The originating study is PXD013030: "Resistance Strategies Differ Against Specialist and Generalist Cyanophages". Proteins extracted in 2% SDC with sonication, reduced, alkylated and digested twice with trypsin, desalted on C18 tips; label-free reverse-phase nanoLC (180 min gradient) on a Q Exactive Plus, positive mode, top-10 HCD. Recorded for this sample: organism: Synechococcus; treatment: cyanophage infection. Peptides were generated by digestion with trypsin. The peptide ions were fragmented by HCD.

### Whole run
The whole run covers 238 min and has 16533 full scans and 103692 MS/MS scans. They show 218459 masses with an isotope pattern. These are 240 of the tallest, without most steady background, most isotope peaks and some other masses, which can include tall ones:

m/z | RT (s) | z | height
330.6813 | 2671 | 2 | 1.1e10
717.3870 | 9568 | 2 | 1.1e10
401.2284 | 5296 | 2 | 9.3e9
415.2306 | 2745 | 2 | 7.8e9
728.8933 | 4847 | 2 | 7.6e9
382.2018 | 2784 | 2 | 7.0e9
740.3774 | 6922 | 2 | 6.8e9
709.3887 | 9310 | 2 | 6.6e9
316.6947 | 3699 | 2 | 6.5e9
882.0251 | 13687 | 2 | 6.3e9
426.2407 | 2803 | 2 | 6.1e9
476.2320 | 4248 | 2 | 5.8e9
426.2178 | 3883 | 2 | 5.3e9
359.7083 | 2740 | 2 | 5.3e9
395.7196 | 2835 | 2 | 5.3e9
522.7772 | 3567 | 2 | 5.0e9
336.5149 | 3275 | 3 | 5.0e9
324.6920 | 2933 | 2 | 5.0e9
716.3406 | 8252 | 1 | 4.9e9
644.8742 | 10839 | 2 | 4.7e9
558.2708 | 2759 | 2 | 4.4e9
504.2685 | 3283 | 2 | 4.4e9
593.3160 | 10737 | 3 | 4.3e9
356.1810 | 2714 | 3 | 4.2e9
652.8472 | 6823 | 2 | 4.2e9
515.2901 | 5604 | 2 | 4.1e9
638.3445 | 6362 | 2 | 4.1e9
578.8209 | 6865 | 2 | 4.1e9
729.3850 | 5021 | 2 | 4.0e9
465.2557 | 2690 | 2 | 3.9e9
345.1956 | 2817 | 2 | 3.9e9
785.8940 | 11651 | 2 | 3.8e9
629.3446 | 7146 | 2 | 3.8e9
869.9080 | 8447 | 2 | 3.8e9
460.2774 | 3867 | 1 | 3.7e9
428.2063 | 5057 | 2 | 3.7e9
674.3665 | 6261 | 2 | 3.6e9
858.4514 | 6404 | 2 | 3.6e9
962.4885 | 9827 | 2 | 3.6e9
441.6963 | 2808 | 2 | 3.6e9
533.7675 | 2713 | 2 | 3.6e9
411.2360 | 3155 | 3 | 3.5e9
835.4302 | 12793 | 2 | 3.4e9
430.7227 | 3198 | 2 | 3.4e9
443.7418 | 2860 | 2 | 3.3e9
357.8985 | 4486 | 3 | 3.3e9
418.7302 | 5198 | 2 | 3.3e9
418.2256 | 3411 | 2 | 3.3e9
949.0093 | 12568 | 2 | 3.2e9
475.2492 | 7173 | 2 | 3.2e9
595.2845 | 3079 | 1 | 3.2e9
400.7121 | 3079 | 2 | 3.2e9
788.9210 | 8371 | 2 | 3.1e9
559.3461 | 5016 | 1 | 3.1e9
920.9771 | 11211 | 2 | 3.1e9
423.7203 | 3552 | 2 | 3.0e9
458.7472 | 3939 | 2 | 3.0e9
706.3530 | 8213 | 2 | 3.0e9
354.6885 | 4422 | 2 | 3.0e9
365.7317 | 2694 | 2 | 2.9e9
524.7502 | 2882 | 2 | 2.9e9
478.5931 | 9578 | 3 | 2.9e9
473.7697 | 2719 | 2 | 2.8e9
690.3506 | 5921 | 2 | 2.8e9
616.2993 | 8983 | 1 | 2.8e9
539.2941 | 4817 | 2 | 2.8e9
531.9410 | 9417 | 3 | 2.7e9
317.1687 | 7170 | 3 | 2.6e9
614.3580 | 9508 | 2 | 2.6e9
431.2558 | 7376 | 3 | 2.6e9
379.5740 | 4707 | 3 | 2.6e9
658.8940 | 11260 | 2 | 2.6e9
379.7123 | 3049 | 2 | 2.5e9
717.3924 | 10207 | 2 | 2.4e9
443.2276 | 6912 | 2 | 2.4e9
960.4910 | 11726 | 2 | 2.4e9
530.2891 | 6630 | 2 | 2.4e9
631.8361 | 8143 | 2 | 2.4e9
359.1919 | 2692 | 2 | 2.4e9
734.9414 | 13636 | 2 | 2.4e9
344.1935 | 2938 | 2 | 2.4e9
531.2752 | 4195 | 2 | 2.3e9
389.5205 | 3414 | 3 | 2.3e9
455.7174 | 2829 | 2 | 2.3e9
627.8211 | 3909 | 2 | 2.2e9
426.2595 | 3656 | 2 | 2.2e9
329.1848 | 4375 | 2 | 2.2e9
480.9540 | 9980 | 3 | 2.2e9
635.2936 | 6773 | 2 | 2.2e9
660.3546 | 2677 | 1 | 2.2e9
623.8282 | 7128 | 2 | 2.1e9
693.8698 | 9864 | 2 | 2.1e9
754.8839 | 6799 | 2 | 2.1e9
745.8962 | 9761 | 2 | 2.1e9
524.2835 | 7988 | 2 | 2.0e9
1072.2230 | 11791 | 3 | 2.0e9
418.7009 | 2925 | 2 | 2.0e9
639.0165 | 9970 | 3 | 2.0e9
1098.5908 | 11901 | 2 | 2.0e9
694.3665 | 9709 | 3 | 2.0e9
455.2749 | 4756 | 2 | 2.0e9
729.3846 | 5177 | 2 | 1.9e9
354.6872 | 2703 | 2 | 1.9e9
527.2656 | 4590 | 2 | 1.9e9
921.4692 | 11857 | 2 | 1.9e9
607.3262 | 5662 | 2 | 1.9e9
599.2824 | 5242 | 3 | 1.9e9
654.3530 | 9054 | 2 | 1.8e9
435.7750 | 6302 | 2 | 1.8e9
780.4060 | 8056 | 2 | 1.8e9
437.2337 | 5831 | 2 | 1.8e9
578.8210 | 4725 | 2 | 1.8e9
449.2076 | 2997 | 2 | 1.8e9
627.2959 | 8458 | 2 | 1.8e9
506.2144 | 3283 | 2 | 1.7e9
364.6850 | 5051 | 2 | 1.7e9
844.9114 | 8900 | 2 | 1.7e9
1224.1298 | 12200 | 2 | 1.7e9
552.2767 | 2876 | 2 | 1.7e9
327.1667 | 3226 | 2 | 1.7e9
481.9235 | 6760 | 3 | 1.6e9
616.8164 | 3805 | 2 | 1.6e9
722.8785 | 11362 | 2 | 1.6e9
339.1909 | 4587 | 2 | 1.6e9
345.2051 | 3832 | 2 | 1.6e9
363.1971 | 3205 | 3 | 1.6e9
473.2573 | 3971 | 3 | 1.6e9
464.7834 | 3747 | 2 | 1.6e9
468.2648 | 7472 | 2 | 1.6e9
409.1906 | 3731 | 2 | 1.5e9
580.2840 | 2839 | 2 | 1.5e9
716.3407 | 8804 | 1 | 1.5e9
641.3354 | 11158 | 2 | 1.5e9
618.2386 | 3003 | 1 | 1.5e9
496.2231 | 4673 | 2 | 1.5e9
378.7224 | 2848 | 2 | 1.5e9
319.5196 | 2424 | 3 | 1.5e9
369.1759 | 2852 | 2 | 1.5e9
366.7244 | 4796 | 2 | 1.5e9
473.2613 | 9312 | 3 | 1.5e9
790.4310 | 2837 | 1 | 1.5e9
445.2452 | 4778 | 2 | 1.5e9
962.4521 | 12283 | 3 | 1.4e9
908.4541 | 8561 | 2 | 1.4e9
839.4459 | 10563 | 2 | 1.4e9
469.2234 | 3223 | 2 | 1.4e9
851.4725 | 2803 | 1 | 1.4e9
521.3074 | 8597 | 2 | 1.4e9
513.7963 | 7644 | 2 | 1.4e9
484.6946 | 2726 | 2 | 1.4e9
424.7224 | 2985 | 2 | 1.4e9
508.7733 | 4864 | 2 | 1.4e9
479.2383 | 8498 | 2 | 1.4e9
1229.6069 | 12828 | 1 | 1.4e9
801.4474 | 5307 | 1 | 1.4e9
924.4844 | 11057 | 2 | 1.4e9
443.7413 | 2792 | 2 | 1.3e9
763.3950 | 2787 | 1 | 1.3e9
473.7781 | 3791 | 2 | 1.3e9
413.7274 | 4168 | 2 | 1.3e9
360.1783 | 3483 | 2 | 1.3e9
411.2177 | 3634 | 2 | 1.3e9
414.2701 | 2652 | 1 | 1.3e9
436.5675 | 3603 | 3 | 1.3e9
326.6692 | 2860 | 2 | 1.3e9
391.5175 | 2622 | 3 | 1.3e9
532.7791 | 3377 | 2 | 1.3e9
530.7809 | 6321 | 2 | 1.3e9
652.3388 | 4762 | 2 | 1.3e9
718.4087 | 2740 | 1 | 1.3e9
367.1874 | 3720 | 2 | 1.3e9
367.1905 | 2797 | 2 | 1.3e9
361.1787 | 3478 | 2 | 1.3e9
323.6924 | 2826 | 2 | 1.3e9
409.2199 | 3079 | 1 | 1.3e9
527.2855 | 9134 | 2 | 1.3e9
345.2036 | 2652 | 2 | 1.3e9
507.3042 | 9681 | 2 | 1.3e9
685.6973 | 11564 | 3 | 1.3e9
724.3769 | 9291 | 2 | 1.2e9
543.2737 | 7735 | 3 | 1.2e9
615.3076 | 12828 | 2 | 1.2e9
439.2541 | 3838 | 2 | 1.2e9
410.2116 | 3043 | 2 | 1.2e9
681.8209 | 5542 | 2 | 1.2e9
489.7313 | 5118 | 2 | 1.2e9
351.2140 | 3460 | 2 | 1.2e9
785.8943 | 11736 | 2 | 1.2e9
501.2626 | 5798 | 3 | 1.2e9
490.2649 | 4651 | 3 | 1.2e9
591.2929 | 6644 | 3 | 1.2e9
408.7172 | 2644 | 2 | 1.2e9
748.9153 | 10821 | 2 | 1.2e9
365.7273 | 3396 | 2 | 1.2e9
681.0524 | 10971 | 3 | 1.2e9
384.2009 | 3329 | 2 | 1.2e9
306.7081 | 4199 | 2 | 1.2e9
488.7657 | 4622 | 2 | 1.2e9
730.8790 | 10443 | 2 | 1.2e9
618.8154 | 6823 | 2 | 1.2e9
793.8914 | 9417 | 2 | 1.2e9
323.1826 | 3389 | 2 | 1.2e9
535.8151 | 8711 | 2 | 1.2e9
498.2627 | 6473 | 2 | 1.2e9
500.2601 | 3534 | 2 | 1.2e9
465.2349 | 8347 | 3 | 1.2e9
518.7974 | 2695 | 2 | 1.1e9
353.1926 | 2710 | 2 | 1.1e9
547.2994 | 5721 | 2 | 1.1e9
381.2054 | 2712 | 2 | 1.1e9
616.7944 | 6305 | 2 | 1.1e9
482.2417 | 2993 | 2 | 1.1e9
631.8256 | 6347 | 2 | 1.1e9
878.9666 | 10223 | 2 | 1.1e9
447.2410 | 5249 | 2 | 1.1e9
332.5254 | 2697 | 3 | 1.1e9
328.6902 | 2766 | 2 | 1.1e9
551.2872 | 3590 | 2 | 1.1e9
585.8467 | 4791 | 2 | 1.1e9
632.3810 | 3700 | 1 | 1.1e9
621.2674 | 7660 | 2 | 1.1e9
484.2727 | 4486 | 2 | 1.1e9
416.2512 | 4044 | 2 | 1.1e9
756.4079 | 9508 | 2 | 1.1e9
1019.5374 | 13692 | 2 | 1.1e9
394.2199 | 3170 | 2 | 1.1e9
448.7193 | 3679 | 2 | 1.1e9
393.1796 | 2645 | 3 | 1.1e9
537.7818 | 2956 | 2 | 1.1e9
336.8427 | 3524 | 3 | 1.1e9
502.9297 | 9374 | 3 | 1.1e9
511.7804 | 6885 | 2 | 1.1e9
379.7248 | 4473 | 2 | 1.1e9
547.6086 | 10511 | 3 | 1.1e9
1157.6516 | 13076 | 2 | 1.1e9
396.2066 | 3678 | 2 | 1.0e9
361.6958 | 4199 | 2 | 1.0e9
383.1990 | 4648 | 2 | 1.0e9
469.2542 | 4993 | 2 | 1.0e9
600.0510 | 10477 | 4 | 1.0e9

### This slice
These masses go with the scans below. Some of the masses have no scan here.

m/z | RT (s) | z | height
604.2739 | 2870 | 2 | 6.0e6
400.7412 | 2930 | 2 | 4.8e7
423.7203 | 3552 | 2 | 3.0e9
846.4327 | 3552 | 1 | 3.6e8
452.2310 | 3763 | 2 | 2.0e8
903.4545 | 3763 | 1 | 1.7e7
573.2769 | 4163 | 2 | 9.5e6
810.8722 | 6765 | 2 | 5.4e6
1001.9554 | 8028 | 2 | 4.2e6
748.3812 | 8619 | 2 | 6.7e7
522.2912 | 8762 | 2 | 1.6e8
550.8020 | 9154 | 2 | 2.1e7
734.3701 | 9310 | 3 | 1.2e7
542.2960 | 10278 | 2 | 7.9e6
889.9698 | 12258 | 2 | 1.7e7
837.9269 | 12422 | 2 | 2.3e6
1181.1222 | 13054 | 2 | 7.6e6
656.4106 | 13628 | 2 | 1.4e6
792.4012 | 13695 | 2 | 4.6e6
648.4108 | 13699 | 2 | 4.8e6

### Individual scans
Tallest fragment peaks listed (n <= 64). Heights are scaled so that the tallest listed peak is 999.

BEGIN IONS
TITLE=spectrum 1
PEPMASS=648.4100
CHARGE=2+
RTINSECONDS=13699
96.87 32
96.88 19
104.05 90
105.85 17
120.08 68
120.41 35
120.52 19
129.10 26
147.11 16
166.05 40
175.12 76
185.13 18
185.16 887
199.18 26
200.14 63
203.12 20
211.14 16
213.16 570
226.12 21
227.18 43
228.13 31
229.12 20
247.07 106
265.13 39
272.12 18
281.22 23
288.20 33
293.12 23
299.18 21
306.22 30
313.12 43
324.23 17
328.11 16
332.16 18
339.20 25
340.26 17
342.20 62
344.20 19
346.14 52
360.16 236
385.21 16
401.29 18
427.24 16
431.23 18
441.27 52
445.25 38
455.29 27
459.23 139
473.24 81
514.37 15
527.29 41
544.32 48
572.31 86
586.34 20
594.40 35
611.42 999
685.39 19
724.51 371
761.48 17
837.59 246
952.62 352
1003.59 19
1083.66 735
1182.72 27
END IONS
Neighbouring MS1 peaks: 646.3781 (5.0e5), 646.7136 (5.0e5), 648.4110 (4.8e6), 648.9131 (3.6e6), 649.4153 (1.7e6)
Peptide: LVMDLLPLLLR (confidence 99%)
Explained peaks: 611.42 y5+ | 185.16 a2+ | 1083.66 y9+ | 213.16 b2+ | 724.51 y6+ | 952.62 y8+ | 837.59 y7+ | 360.16 int MDL | 459.23 b4+ | 247.07 int MD | 104.05 Imm-M | 572.31 b5+ | 473.24 int MDLL | 175.12 y1+ | 342.20 int DLL | 346.14 int VMD | 544.32 a5+ | 227.18 int LL | 594.40 y5-NH3+ | 288.20 y2+ | 306.22 y5++ | 1182.72 y10+ | 199.18 int LL-CO | 229.12 int DL | 685.39 b6+ | 344.20 b3+ | 401.29 y3+ | 431.23 a4+ | 324.23 int LLP | 340.26 int LLL | 211.14 int LP | 514.37 y4+

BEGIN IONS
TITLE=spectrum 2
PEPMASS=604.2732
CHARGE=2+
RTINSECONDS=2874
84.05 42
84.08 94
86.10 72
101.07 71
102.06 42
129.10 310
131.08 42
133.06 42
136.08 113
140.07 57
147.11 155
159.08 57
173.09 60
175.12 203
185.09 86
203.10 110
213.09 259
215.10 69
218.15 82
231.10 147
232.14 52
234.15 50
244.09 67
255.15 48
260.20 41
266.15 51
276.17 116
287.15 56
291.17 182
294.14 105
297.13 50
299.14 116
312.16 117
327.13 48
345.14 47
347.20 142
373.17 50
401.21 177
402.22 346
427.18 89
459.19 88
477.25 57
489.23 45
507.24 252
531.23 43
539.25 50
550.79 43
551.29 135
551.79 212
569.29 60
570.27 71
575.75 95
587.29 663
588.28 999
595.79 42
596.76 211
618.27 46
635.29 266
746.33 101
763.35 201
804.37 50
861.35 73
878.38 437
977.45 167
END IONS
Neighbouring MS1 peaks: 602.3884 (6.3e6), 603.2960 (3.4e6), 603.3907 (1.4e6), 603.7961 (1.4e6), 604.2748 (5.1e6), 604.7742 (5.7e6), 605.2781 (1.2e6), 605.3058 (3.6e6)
Peptide: ETVDQQC[+57.0215]ATR (confidence 99%)
Explained peaks: 878.38 y7+ | 635.29 y5+ | 213.09 b2-H2O+ | 507.24 y4+ | 175.12 y1+ | 763.35 y6+ | 977.45 y8+ | 231.10 b2+ | 347.20 y3+ | 312.16 b3-H2O+ | 276.17 y2+ | 203.10 a2+ | 746.33 y6-NH3+ | 427.18 b4-H2O+ | 101.07 Imm-Q | 373.17 y6-H2O++ | 618.27 y5-NH3+ | 489.23 y8++ | 531.23 y9-NH3++ | 102.06 a1+ | 84.05 Imm-E-H2O

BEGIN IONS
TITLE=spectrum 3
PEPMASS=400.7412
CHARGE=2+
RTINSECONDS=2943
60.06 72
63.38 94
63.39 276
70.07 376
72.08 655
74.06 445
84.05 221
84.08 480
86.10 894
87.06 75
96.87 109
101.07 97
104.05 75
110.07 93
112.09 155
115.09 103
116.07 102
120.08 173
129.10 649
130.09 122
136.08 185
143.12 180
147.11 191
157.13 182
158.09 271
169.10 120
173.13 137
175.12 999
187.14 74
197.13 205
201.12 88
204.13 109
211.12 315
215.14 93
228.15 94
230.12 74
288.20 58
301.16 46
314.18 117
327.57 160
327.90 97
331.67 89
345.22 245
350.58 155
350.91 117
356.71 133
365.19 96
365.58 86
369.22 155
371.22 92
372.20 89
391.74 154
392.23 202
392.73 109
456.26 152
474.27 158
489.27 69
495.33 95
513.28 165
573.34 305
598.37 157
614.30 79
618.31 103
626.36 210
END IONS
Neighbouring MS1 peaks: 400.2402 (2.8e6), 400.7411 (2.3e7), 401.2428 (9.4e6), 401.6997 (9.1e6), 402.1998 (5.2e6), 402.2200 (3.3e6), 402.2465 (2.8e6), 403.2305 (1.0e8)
Peptide: ARVEGLR (confidence 98%)
Explained peaks: 175.12 y1+ | 86.10 Imm-L/I | 72.08 Imm-V | 211.12 b2-NH3+ | 573.34 y5+ | 158.09 y1-NH3+ | 345.22 y3+ | 84.05 Imm-E-H2O | 626.36 b6+ | 392.23 parent-NH3++ | 513.28 b5+ | 474.27 y4+ | 598.37 a6+ | 112.09 Imm-R-NH3 | 391.74 parent-H2O++ | 456.26 b4+ | 356.71 y6-NH3++ | 228.15 b2+ | 288.20 y2+

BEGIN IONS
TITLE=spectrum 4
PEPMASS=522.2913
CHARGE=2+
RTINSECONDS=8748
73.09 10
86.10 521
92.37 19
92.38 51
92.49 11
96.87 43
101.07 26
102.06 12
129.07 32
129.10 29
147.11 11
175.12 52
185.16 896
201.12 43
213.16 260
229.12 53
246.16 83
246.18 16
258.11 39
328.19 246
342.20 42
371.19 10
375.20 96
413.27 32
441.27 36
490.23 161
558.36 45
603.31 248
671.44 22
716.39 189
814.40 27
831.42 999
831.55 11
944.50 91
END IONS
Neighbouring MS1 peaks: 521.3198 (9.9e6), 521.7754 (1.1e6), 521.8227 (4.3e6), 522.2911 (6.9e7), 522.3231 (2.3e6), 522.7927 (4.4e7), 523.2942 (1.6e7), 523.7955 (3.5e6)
Peptide: VIDLLDEAR (confidence 99%)
Explained peaks: 831.42 y7+ | 185.16 a2+ | 86.10 Imm-L/I | 213.16 b2+ | 603.31 y5+ | 328.19 b3+ | 716.39 y6+ | 490.23 y4+ | 375.20 y3+ | 944.50 y8+ | 246.16 y2+ | 229.12 int ID | 175.12 y1+ | 201.12 int ID-CO | 342.20 int IDL | 441.27 b4+ | 413.27 a4+ | 102.06 Imm-E
Likely co-fragmented peptide: GAELLGAALVK [z=2] - 129.07 b2+ | 147.11 y1+ | 246.18 y2+ | 258.11 b3+ | 371.19 b4+ | 558.36 y6+ | 671.44 y7+

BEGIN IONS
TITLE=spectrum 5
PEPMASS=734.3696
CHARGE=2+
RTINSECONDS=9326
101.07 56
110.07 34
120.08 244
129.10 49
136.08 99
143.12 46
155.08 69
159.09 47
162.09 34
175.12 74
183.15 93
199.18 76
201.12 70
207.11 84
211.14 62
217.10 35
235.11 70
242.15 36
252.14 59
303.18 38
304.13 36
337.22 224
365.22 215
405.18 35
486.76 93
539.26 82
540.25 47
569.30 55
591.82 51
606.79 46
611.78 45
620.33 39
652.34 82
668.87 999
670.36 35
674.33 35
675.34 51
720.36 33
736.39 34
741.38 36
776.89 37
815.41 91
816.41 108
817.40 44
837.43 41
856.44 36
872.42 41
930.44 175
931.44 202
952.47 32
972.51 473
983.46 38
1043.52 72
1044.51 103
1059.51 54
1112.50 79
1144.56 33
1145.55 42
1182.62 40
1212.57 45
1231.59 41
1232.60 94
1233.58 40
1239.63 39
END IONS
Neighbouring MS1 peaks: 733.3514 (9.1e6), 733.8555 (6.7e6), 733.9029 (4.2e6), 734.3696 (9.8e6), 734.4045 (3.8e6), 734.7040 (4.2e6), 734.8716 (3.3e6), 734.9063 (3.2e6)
Peptide: LLQC[+57.0215]DTAETLFR isolated at M+1 (confidence 98%)
Explained peaks: 120.08 Imm-F | 337.22 b3-H2O+ | 931.44 b8+ | 1112.50 y9+ | 199.18 a2+ | 175.12 y1+ | 101.07 Imm-Q | 611.78 y10-H2O++ | 1145.55 b10+ | 736.39 y6+ | 952.47 y8+

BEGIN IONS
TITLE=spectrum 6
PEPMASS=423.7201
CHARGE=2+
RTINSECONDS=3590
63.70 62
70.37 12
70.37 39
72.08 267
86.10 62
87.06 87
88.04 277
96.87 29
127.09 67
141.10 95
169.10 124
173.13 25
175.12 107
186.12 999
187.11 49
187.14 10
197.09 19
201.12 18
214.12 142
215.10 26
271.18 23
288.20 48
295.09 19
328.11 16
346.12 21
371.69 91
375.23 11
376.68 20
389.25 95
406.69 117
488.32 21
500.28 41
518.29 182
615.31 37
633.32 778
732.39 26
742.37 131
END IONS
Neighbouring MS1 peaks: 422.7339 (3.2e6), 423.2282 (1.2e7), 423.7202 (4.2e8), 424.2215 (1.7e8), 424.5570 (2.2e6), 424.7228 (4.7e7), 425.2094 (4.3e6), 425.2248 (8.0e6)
Peptide: NVDETLR (confidence 99%)
Explained peaks: 186.12 a2+ | 633.32 y5+ | 88.04 Imm-D | 72.08 Imm-V | 518.29 y4+ | 214.12 b2+ | 175.12 y1+ | 389.25 y3+ | 87.06 a1+ | 86.10 Imm-L/I | 187.11 int VD-CO | 288.20 y2+ | 500.28 y4-H2O+ | 615.31 y5-H2O+ | 215.10 int VD | 732.39 y6+ | 271.18 y2-NH3+ | 346.12 int DET | 197.09 b2-NH3+ | 328.11 int DET-H2O

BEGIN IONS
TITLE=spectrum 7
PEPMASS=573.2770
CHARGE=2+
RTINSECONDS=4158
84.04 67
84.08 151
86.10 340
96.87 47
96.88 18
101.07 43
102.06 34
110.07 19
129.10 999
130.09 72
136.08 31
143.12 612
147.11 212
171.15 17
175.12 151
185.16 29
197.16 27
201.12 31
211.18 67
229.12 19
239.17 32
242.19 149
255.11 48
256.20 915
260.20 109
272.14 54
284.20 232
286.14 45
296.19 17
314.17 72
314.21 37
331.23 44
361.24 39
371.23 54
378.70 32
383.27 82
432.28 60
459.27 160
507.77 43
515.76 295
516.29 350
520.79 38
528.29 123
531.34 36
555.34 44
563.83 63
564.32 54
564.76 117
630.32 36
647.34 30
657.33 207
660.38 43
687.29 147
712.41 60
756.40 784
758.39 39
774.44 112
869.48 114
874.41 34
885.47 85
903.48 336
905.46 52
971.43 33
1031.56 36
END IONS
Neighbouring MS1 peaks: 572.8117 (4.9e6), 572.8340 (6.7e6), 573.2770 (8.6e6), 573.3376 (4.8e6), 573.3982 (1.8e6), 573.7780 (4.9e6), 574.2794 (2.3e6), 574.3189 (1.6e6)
Peptide: DRWNDAVNR (confidence 90%)
Explained peaks: 515.76 y8++ | 459.27 y4+ | 175.12 y1+ | 687.29 b5+ | 564.76 parent-NH3++ | 272.14 b2+ | 255.11 b2-NH3+ | 874.41 y7+

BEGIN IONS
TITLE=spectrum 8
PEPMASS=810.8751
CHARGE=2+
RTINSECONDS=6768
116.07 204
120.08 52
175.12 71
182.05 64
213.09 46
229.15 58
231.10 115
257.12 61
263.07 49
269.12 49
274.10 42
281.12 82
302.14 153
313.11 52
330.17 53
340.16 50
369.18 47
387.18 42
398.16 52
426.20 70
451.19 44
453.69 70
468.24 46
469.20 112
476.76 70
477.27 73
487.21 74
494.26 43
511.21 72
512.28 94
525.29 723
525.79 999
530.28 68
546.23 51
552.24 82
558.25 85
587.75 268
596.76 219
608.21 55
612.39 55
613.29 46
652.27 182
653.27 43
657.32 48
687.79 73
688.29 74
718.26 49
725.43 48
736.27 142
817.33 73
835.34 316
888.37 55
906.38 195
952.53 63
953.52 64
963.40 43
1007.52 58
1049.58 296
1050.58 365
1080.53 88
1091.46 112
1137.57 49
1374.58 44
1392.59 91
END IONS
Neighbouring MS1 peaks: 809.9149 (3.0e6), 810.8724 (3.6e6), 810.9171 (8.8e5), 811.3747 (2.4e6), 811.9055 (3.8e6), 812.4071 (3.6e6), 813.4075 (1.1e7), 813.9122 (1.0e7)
Peptide: TAC[+57.0215]QM[+15.9949]GAVAGQTEAIP (confidence 99%)
Explained peaks: 835.34 b8+ | 116.07 y1+ | 906.38 b9+ | 302.14 int TEA | 736.27 b7+ | 1091.46 b11+ | 512.28 y5-H2O+ | 1392.59 b14+ | 817.33 b8-H2O+ | 530.28 y5+ | 257.12 int AGQ | 229.15 y2+ | 888.37 b9-H2O+ | 608.21 b5+ | 718.26 b7-H2O+ | 1374.58 b14-H2O+ | 963.40 b10+

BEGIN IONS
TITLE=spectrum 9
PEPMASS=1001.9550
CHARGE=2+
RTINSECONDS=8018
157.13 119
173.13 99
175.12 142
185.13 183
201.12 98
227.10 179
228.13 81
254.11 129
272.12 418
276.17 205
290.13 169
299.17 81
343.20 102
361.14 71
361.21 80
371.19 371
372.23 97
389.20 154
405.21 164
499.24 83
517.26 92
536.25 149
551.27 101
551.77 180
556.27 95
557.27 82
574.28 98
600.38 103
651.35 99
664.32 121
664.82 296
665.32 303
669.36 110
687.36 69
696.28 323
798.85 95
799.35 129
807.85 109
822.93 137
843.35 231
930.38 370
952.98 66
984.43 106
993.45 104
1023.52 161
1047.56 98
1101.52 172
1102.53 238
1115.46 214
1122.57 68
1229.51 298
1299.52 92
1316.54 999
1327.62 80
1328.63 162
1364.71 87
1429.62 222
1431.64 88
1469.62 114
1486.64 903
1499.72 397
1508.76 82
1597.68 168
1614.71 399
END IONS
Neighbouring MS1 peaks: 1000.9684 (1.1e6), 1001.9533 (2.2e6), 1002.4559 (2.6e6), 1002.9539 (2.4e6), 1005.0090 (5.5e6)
Peptide: TSTVQGLSNNASFC[+57.0215]METR (confidence 99%)
Explained peaks: 1316.54 y11+ | 1486.64 y13+ | 272.12 b3-H2O+ | 1614.71 y14+ | 371.19 b4-H2O+ | 930.38 y7+ | 696.28 y5+ | 1229.51 y10+ | 843.35 y6+ | 1429.62 y12+ | 1115.46 y9+ | 276.17 y2+ | 290.13 b3+ | 1597.68 y14-NH3+ | 405.21 y3+ | 389.20 b4+ | 536.25 y4+ | 175.12 y1+ | 799.35 y14-NH3++ | 1469.62 y13-NH3+ | 669.36 b7-H2O+ | 807.85 y14++ | 173.13 int TV-CO | 574.28 b6+ | 201.12 int TV | 556.27 b6-H2O+ | 798.85 y14-H2O++ | 1299.52 y11-NH3+ | 517.26 b5+ | 299.17 int QGL | 228.13 int VQ | 361.21 a4+ | 687.36 b7+

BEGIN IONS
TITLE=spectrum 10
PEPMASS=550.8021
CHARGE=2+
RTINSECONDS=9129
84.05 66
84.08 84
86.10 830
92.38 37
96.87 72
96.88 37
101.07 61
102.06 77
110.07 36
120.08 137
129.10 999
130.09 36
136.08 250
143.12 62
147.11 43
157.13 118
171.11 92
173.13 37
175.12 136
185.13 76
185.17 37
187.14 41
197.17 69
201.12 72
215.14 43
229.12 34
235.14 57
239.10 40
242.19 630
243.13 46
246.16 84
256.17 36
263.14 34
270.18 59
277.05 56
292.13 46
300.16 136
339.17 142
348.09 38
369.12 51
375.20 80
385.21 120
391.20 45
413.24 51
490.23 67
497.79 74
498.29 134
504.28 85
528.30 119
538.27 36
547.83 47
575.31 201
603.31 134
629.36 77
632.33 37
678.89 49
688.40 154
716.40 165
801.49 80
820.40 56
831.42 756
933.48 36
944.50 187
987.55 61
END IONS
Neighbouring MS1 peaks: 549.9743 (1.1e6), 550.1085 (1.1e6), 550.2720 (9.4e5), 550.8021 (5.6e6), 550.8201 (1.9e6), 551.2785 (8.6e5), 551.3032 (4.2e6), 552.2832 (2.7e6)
Against scan 4, the neutral mass is about 57.02 Da heavier. The peaks in common include that scan's y1+, y2+, y3+, y4+, y5+, y6+, y7+ and y8+. Moved by the same mass: scan 4's b2+ to 270.18, b3+ to 385.21, b4+ to 498.29.
Peptide: [+57.0215]-VIDLLDEAR (confidence 85%); or none of these (confidence 15%)
Explained peaks: 129.10 a1+ | 86.10 Imm-L/I | 831.42 y7+ | 242.19 a2+ | 944.50 y8+ | 716.40 y6+ | 175.12 y1+ | 498.29 b4+ | 603.31 y5+ | 385.21 b3+ | 246.16 y2+ | 375.20 y3+ | 102.06 Imm-E | 201.12 int ID-CO | 490.23 y4+ | 84.05 Imm-E-H2O | 270.18 b2+ | 229.12 int ID

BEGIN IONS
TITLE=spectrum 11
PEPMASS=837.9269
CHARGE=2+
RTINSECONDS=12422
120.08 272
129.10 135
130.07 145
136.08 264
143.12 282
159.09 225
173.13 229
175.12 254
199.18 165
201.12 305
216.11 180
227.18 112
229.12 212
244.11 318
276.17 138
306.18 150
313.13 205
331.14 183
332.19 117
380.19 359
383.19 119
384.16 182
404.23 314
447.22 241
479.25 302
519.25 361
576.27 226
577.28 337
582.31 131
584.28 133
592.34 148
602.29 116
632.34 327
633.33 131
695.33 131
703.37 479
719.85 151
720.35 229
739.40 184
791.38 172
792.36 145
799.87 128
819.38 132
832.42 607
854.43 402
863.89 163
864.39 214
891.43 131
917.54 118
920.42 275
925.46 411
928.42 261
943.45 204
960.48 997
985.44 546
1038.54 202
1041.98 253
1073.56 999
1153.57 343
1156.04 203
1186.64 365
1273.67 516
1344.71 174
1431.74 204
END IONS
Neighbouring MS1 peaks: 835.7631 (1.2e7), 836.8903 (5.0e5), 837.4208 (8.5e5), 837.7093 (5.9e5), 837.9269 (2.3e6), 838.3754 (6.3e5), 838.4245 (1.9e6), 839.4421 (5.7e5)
Peptide: GWSASLLQEALDQTR (confidence 99%)
Explained peaks: 1073.56 y9+ | 960.48 y8+ | 832.42 y7+ | 1273.67 y11+ | 703.37 y6+ | 1186.64 y10+ | 519.25 y4+ | 632.34 y5+ | 244.11 b2+ | 404.23 y3+ | 201.12 int SL | 175.12 y1+ | 173.13 int SL-CO | 159.09 Imm-W | 229.12 int LD | 313.13 b3-H2O+ | 943.45 y8-NH3+ | 1431.74 y13+ | 331.14 b3+ | 384.16 b4-H2O+ | 216.11 a2+ | 1344.71 y12+ | 199.18 int LL-CO | 276.17 y2+ | 584.28 b6-H2O+ | 602.29 b6+ | 227.18 int LL

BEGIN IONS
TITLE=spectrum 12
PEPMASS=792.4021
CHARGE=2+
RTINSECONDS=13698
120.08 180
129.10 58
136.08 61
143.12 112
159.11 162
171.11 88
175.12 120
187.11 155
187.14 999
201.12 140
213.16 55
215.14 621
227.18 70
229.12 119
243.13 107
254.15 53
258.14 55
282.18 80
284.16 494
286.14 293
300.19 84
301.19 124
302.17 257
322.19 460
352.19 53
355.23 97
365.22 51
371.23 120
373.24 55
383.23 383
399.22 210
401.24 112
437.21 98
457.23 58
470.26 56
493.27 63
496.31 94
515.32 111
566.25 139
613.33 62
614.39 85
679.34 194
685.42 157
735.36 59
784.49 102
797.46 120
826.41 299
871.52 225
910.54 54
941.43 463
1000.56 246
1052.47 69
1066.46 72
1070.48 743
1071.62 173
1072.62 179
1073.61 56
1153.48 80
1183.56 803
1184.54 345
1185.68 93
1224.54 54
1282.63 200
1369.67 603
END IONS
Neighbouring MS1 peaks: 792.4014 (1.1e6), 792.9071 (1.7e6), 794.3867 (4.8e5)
Peptide: TLSVLEDFLEDFR (confidence 99%)
Explained peaks: 187.14 a2+ | 1183.56 y9+ | 1070.48 y8+ | 215.14 b2+ | 1369.67 y11+ | 284.16 b3-H2O+ | 941.43 y7+ | 322.19 y2+ | 383.23 b4-H2O+ | 826.41 y6+ | 302.17 b3+ | 1282.63 y10+ | 679.34 y5+ | 120.08 Imm-F | 159.11 int SV-CO | 187.11 int SV | 201.12 int LS | 566.25 y4+ | 175.12 y1+ | 401.24 b4+ | 243.13 int LE | 437.21 y3+ | 496.31 b5-H2O+ | 300.19 int LSV | 282.18 int LSV-H2O | 1052.47 y8-H2O+ | 457.23 int VLED | 213.16 int VL | 373.24 a4+

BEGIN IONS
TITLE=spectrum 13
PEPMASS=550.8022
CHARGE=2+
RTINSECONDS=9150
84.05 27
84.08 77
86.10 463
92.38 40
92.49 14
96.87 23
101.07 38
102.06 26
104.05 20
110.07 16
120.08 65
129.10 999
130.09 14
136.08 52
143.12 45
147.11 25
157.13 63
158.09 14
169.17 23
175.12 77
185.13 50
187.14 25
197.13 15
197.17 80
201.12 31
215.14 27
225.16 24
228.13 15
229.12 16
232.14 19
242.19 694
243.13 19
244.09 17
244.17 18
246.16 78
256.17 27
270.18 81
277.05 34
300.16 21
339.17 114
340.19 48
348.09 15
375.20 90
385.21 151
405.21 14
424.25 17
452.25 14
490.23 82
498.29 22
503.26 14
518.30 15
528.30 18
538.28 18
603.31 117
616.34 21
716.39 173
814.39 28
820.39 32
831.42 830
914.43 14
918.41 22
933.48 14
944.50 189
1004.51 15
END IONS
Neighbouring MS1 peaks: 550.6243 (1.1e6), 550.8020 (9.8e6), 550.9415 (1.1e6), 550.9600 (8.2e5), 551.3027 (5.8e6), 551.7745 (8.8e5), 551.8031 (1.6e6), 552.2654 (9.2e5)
The same precursor as scan 10 and at about the same time. Shared peaks include that scan's y1+, y2+, y3+, y4+, y5+, y6+, y7+ and y8+.
Peptide: [+57.0215]-VIDLLDEAR (confidence 85%); or none of these (confidence 15%)
Explained peaks: 129.10 a1+ | 831.42 y7+ | 242.19 a2+ | 86.10 Imm-L/I | 944.50 y8+ | 716.39 y6+ | 385.21 b3+ | 603.31 y5+ | 375.20 y3+ | 490.23 y4+ | 270.18 b2+ | 246.16 y2+ | 175.12 y1+ | 201.12 int ID-CO | 814.39 y7-NH3+ | 84.05 Imm-E-H2O | 102.06 Imm-E | 498.29 b4+ | 229.12 int ID | 158.09 y1-NH3+

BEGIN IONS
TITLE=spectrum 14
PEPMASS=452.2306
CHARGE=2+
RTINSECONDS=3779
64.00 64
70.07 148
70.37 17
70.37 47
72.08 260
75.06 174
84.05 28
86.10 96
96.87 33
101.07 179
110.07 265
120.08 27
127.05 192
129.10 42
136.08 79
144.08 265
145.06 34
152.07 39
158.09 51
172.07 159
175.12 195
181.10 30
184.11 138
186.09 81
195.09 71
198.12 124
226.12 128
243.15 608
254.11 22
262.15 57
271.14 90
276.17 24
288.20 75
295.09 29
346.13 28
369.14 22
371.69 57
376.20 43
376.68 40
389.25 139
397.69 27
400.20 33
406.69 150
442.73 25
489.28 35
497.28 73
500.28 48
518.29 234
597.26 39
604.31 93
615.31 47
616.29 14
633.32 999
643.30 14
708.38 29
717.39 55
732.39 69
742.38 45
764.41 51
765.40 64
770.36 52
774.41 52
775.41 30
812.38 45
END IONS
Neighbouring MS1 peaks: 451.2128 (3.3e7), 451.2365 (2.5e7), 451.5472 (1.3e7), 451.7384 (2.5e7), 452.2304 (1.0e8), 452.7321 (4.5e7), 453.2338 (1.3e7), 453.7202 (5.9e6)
Compared with scan 6, the neutral mass is about 57.02 Da heavier. Shared peaks include that scan's y1+, y2+, y3+, y4+, y5+ and y6+. Moved by the same mass: scan 6's b2+ to 271.14.
Peptide: [+57.0215]-NVDETLR (confidence 85%); or none of these (confidence 15%)
Explained peaks: 633.32 y5+ | 243.15 a2+ | 144.08 a1+ | 72.08 Imm-V | 518.29 y4+ | 175.12 y1+ | 172.07 b1+ | 389.25 y3+ | 86.10 Imm-L/I | 271.14 b2+ | 288.20 y2+ | 732.39 y6+ | 158.09 y1-NH3+ | 500.28 y4-H2O+ | 615.31 y5-H2O+ | 84.05 Imm-E-H2O | 346.13 int DET | 254.11 b2-NH3+ | 369.14 b3-NH3+ | 616.29 y5-NH3+

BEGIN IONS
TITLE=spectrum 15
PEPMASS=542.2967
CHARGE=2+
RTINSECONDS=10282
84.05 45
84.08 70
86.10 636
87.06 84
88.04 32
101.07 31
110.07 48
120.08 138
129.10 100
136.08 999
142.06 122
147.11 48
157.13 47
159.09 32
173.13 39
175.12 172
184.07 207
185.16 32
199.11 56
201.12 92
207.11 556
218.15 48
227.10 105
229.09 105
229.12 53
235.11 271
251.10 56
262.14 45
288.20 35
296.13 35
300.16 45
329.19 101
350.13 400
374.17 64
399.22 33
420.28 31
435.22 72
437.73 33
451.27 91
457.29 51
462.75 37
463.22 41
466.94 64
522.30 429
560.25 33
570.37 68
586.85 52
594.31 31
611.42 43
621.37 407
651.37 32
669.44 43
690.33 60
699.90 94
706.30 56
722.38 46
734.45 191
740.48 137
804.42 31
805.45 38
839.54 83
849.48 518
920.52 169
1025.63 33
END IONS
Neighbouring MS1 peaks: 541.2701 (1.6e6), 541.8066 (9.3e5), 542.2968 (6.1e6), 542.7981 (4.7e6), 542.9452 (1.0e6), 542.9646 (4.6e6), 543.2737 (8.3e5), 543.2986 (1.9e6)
Peptide: YADLVAYLR (confidence 99%)
Explained peaks: 136.08 Imm-Y | 86.10 Imm-L/I | 207.11 a2+ | 849.48 y7+ | 522.30 y4+ | 621.37 y5+ | 350.13 b3+ | 235.11 b2+ | 734.45 y6+ | 175.12 y1+ | 920.52 y8+ | 201.12 int DL-CO | 451.27 y3+ | 435.22 a4+ | 229.12 int DL | 300.16 int ADL | 463.22 b4+ | 288.20 y2+ | 399.22 int ADLV | 88.04 Imm-D

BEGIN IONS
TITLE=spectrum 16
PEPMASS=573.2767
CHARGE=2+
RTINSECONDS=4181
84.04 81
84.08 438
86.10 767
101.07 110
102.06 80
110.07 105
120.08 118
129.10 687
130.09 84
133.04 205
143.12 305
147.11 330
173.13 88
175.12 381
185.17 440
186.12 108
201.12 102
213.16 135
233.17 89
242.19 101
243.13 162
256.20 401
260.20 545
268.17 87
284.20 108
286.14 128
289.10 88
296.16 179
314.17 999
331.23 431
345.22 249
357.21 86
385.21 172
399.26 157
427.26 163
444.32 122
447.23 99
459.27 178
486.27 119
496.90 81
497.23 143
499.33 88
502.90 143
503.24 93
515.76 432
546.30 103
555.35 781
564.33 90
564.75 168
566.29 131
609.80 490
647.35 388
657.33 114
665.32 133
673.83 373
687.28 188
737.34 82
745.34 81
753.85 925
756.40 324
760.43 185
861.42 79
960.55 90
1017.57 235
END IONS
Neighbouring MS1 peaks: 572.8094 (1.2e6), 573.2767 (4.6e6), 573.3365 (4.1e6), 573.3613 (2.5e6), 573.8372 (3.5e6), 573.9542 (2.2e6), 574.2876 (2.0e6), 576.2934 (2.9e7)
The same precursor as scan 7 and at about the same time. The peaks in common include scan 7's b5+, y1+, y4+ and y8++.
Peptide: DRWNDAVNR (confidence 90%)
Explained peaks: 515.76 y8++ | 175.12 y1+ | 687.28 b5+ | 459.27 y4+

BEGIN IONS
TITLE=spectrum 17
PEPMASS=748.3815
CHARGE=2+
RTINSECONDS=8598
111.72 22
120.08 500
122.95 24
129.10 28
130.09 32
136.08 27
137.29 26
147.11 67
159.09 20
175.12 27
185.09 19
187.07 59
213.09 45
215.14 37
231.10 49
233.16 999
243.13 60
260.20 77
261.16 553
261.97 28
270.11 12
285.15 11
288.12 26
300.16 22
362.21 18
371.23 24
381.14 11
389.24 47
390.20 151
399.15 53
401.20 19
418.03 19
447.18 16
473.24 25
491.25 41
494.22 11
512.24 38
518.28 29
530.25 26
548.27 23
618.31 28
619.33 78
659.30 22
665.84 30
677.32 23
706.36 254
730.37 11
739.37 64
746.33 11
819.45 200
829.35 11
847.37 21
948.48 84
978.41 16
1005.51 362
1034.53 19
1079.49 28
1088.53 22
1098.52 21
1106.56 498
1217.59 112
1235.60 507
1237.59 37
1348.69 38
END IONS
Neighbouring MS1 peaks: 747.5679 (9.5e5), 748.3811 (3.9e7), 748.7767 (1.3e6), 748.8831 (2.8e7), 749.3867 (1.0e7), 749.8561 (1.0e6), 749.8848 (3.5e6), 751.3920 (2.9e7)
Peptide: FLETGELSTEELK (confidence 99%)
Explained peaks: 233.16 a2+ | 261.16 b2+ | 1235.60 y11+ | 120.08 Imm-F | 1106.56 y10+ | 1005.51 y9+ | 706.36 y6+ | 819.45 y7+ | 390.20 b3+ | 1217.59 y11-H2O+ | 948.48 y8+ | 619.33 y5+ | 260.20 y2+ | 147.11 y1+ | 739.37 parent-H2O++ | 243.13 int LE | 187.07 int GE | 231.10 int ET | 389.24 y3+ | 213.09 int ET-H2O | 491.25 b4+ | 1348.69 y12+ | 215.14 int LE-CO | 130.09 y1-NH3+ | 665.84 y12-H2O++ | 518.28 y4+ | 129.10 y1-H2O+ | 288.12 int ETG | 473.24 b4-H2O+ | 371.23 y3-H2O+ | 677.32 b6+ | 548.27 b5+ | 300.16 int GEL | 659.30 b6-H2O+ | 401.20 int LETG | 362.21 a3+ | 270.11 int ETG-H2O

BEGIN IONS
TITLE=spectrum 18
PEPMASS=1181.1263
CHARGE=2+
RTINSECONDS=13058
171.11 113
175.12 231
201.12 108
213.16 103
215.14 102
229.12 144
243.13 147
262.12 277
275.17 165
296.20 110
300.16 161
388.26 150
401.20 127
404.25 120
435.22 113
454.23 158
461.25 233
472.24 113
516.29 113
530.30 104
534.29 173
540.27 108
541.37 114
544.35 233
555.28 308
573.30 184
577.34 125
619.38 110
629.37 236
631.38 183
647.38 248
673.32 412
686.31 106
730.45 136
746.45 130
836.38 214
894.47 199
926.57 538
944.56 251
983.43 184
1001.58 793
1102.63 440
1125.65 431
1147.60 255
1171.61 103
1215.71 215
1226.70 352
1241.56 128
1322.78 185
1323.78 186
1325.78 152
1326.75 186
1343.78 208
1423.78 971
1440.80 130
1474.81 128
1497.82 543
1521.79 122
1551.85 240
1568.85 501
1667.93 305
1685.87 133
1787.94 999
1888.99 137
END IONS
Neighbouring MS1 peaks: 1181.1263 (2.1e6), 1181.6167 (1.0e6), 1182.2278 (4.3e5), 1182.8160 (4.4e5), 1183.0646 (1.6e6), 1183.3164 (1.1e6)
Peptide: GLETATPDTMQLTPAEAFVLVR isolated at M+1 (confidence 90%)
Explained peaks: 1787.94 y16+ | 1001.58 y9+ | 1102.63 y10+ | 555.28 b6-H2O+ | 175.12 y1+ | 1215.71 y11+ | 1343.78 y12+ | 894.47 y16++ | 1326.75 y12-NH3+ | 300.16 b3+ | 454.23 b5-H2O+ | 1888.99 y17+ | 1241.56 b12-NH3+ | 1474.81 y13+ | 401.20 b4+ | 171.11 b2+ | 472.24 b5+ | 1171.61 parent-H2O++

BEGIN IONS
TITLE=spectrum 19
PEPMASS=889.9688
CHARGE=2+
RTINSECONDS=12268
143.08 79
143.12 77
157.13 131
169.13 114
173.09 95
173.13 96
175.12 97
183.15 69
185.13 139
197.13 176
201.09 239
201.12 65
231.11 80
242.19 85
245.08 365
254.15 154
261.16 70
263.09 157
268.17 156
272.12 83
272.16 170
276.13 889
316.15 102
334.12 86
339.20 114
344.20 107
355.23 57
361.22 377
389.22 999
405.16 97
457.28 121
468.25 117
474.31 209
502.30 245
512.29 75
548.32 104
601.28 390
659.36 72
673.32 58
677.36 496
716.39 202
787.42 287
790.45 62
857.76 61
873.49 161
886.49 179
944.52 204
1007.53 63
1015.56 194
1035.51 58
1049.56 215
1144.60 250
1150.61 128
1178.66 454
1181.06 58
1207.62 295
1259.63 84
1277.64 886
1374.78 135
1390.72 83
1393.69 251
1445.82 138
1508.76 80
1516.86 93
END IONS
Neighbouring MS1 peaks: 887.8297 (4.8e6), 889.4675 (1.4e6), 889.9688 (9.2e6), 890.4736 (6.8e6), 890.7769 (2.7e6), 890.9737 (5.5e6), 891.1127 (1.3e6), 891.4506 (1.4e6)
Peptide: GAFLIPLSHLEPVAAED (confidence 90%)
Explained peaks: 389.22 b4+ | 276.13 b3+ | 1277.64 y12+ | 677.36 int PLSHLE | 1178.66 b11+ | 601.28 y6+ | 361.22 a4+ | 245.08 y2-H2O+ | 502.30 b5+ | 201.09 int AE | 474.31 a5+ | 197.13 int PV | 263.09 y2+ | 268.17 int PVA | 1445.82 b14+ | 1374.78 b13+ | 468.25 int PVAAE | 169.13 int PV-CO | 339.20 int PVAA | 548.32 int PLSHL | 405.16 y4+ | 173.13 int LS-CO | 173.09 int AE-CO | 1516.86 b15+ | 334.12 y3+ | 1259.63 y12-H2O+ | 272.12 int AAE | 1390.72 y13+ | 143.08 int AA | 261.16 int FL | 201.12 int LS

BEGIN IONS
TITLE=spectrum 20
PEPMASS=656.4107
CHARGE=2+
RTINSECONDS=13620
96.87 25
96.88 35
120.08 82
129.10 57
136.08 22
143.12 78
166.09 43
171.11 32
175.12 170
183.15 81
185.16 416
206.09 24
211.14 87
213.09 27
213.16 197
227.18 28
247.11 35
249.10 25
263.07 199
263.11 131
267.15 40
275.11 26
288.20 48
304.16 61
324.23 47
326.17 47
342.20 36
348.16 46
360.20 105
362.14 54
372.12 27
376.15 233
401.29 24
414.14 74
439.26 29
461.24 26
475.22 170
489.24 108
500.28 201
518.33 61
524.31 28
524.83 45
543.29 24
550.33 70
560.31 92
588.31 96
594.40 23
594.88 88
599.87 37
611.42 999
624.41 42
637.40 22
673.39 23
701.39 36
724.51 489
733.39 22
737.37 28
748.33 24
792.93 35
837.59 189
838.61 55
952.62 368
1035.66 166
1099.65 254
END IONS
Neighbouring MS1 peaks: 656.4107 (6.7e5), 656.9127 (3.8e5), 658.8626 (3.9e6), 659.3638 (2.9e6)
Relative to scan 1, this peptide measures about 16.00 Da heavier. Recurring here: that scan's b2+, y1+, y2+, y3+, y5+, y6+, y7+ and y8+. Shifted by that mass: scan 1's b3+ to 360.20, b4+ to 475.22, b5+ to 588.31, b6+ to 701.39, y9+ to 1099.65.
Peptide: LVM[+15.9949]DLLPLLLR (confidence 99%)
Explained peaks: 611.42 y5+ | 724.51 y6+ | 185.16 a2+ | 952.62 y8+ | 1099.65 y9+ | 376.15 int M[+15.9949]DL | 263.07 int M[+15.9949]D | 213.16 b2+ | 837.59 y7+ | 475.22 b4+ | 175.12 y1+ | 1035.66 y9-CH4SO+ | 489.24 int M[+15.9949]DLL | 360.20 b3+ | 588.31 b5+ | 560.31 a5+ | 211.14 int LP | 183.15 int LP-CO | 550.33 y9++ | 518.33 y9-CH4SO++ | 362.14 int VM[+15.9949]D | 288.20 y2+ | 324.23 int LLP | 624.41 parent-CH4SO++ | 599.87 y10++ | 342.20 int DLL | 701.39 b6+ | 247.11 int VM[+15.9949] | 439.26 int DLLP | 227.18 int LL | 524.31 b5-CH4SO+ | 401.29 y3+ | 673.39 a6+ | 594.40 y5-NH3+

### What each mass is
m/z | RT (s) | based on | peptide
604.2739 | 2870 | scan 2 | ETVDQQC[+57.0215]ATR
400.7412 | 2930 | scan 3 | ARVEGLR
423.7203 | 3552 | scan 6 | NVDETLR
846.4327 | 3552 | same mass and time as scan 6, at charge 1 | NVDETLR
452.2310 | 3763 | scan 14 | [+57.0215]-NVDETLR
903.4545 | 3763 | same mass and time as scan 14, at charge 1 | [+57.0215]-NVDETLR
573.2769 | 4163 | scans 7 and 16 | DRWNDAVNR
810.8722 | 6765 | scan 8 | TAC[+57.0215]QM[+15.9949]GAVAGQTEAIP
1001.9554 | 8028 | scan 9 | TSTVQGLSNNASFC[+57.0215]METR
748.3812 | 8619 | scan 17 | FLETGELSTEELK
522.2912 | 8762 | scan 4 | VIDLLDEAR
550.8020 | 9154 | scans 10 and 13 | [+57.0215]-VIDLLDEAR
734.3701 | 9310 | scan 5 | LLQC[+57.0215]DTAETLFR isolated at M+1
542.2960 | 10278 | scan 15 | YADLVAYLR
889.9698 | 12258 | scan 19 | GAFLIPLSHLEPVAAED
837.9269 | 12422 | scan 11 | GWSASLLQEALDQTR
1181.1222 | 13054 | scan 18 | GLETATPDTMQLTPAEAFVLVR isolated at M+1
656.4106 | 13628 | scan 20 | LVM[+15.9949]DLLPLLLR
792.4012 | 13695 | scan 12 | TLSVLEDFLEDFR
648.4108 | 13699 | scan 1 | LVMDLLPLLLR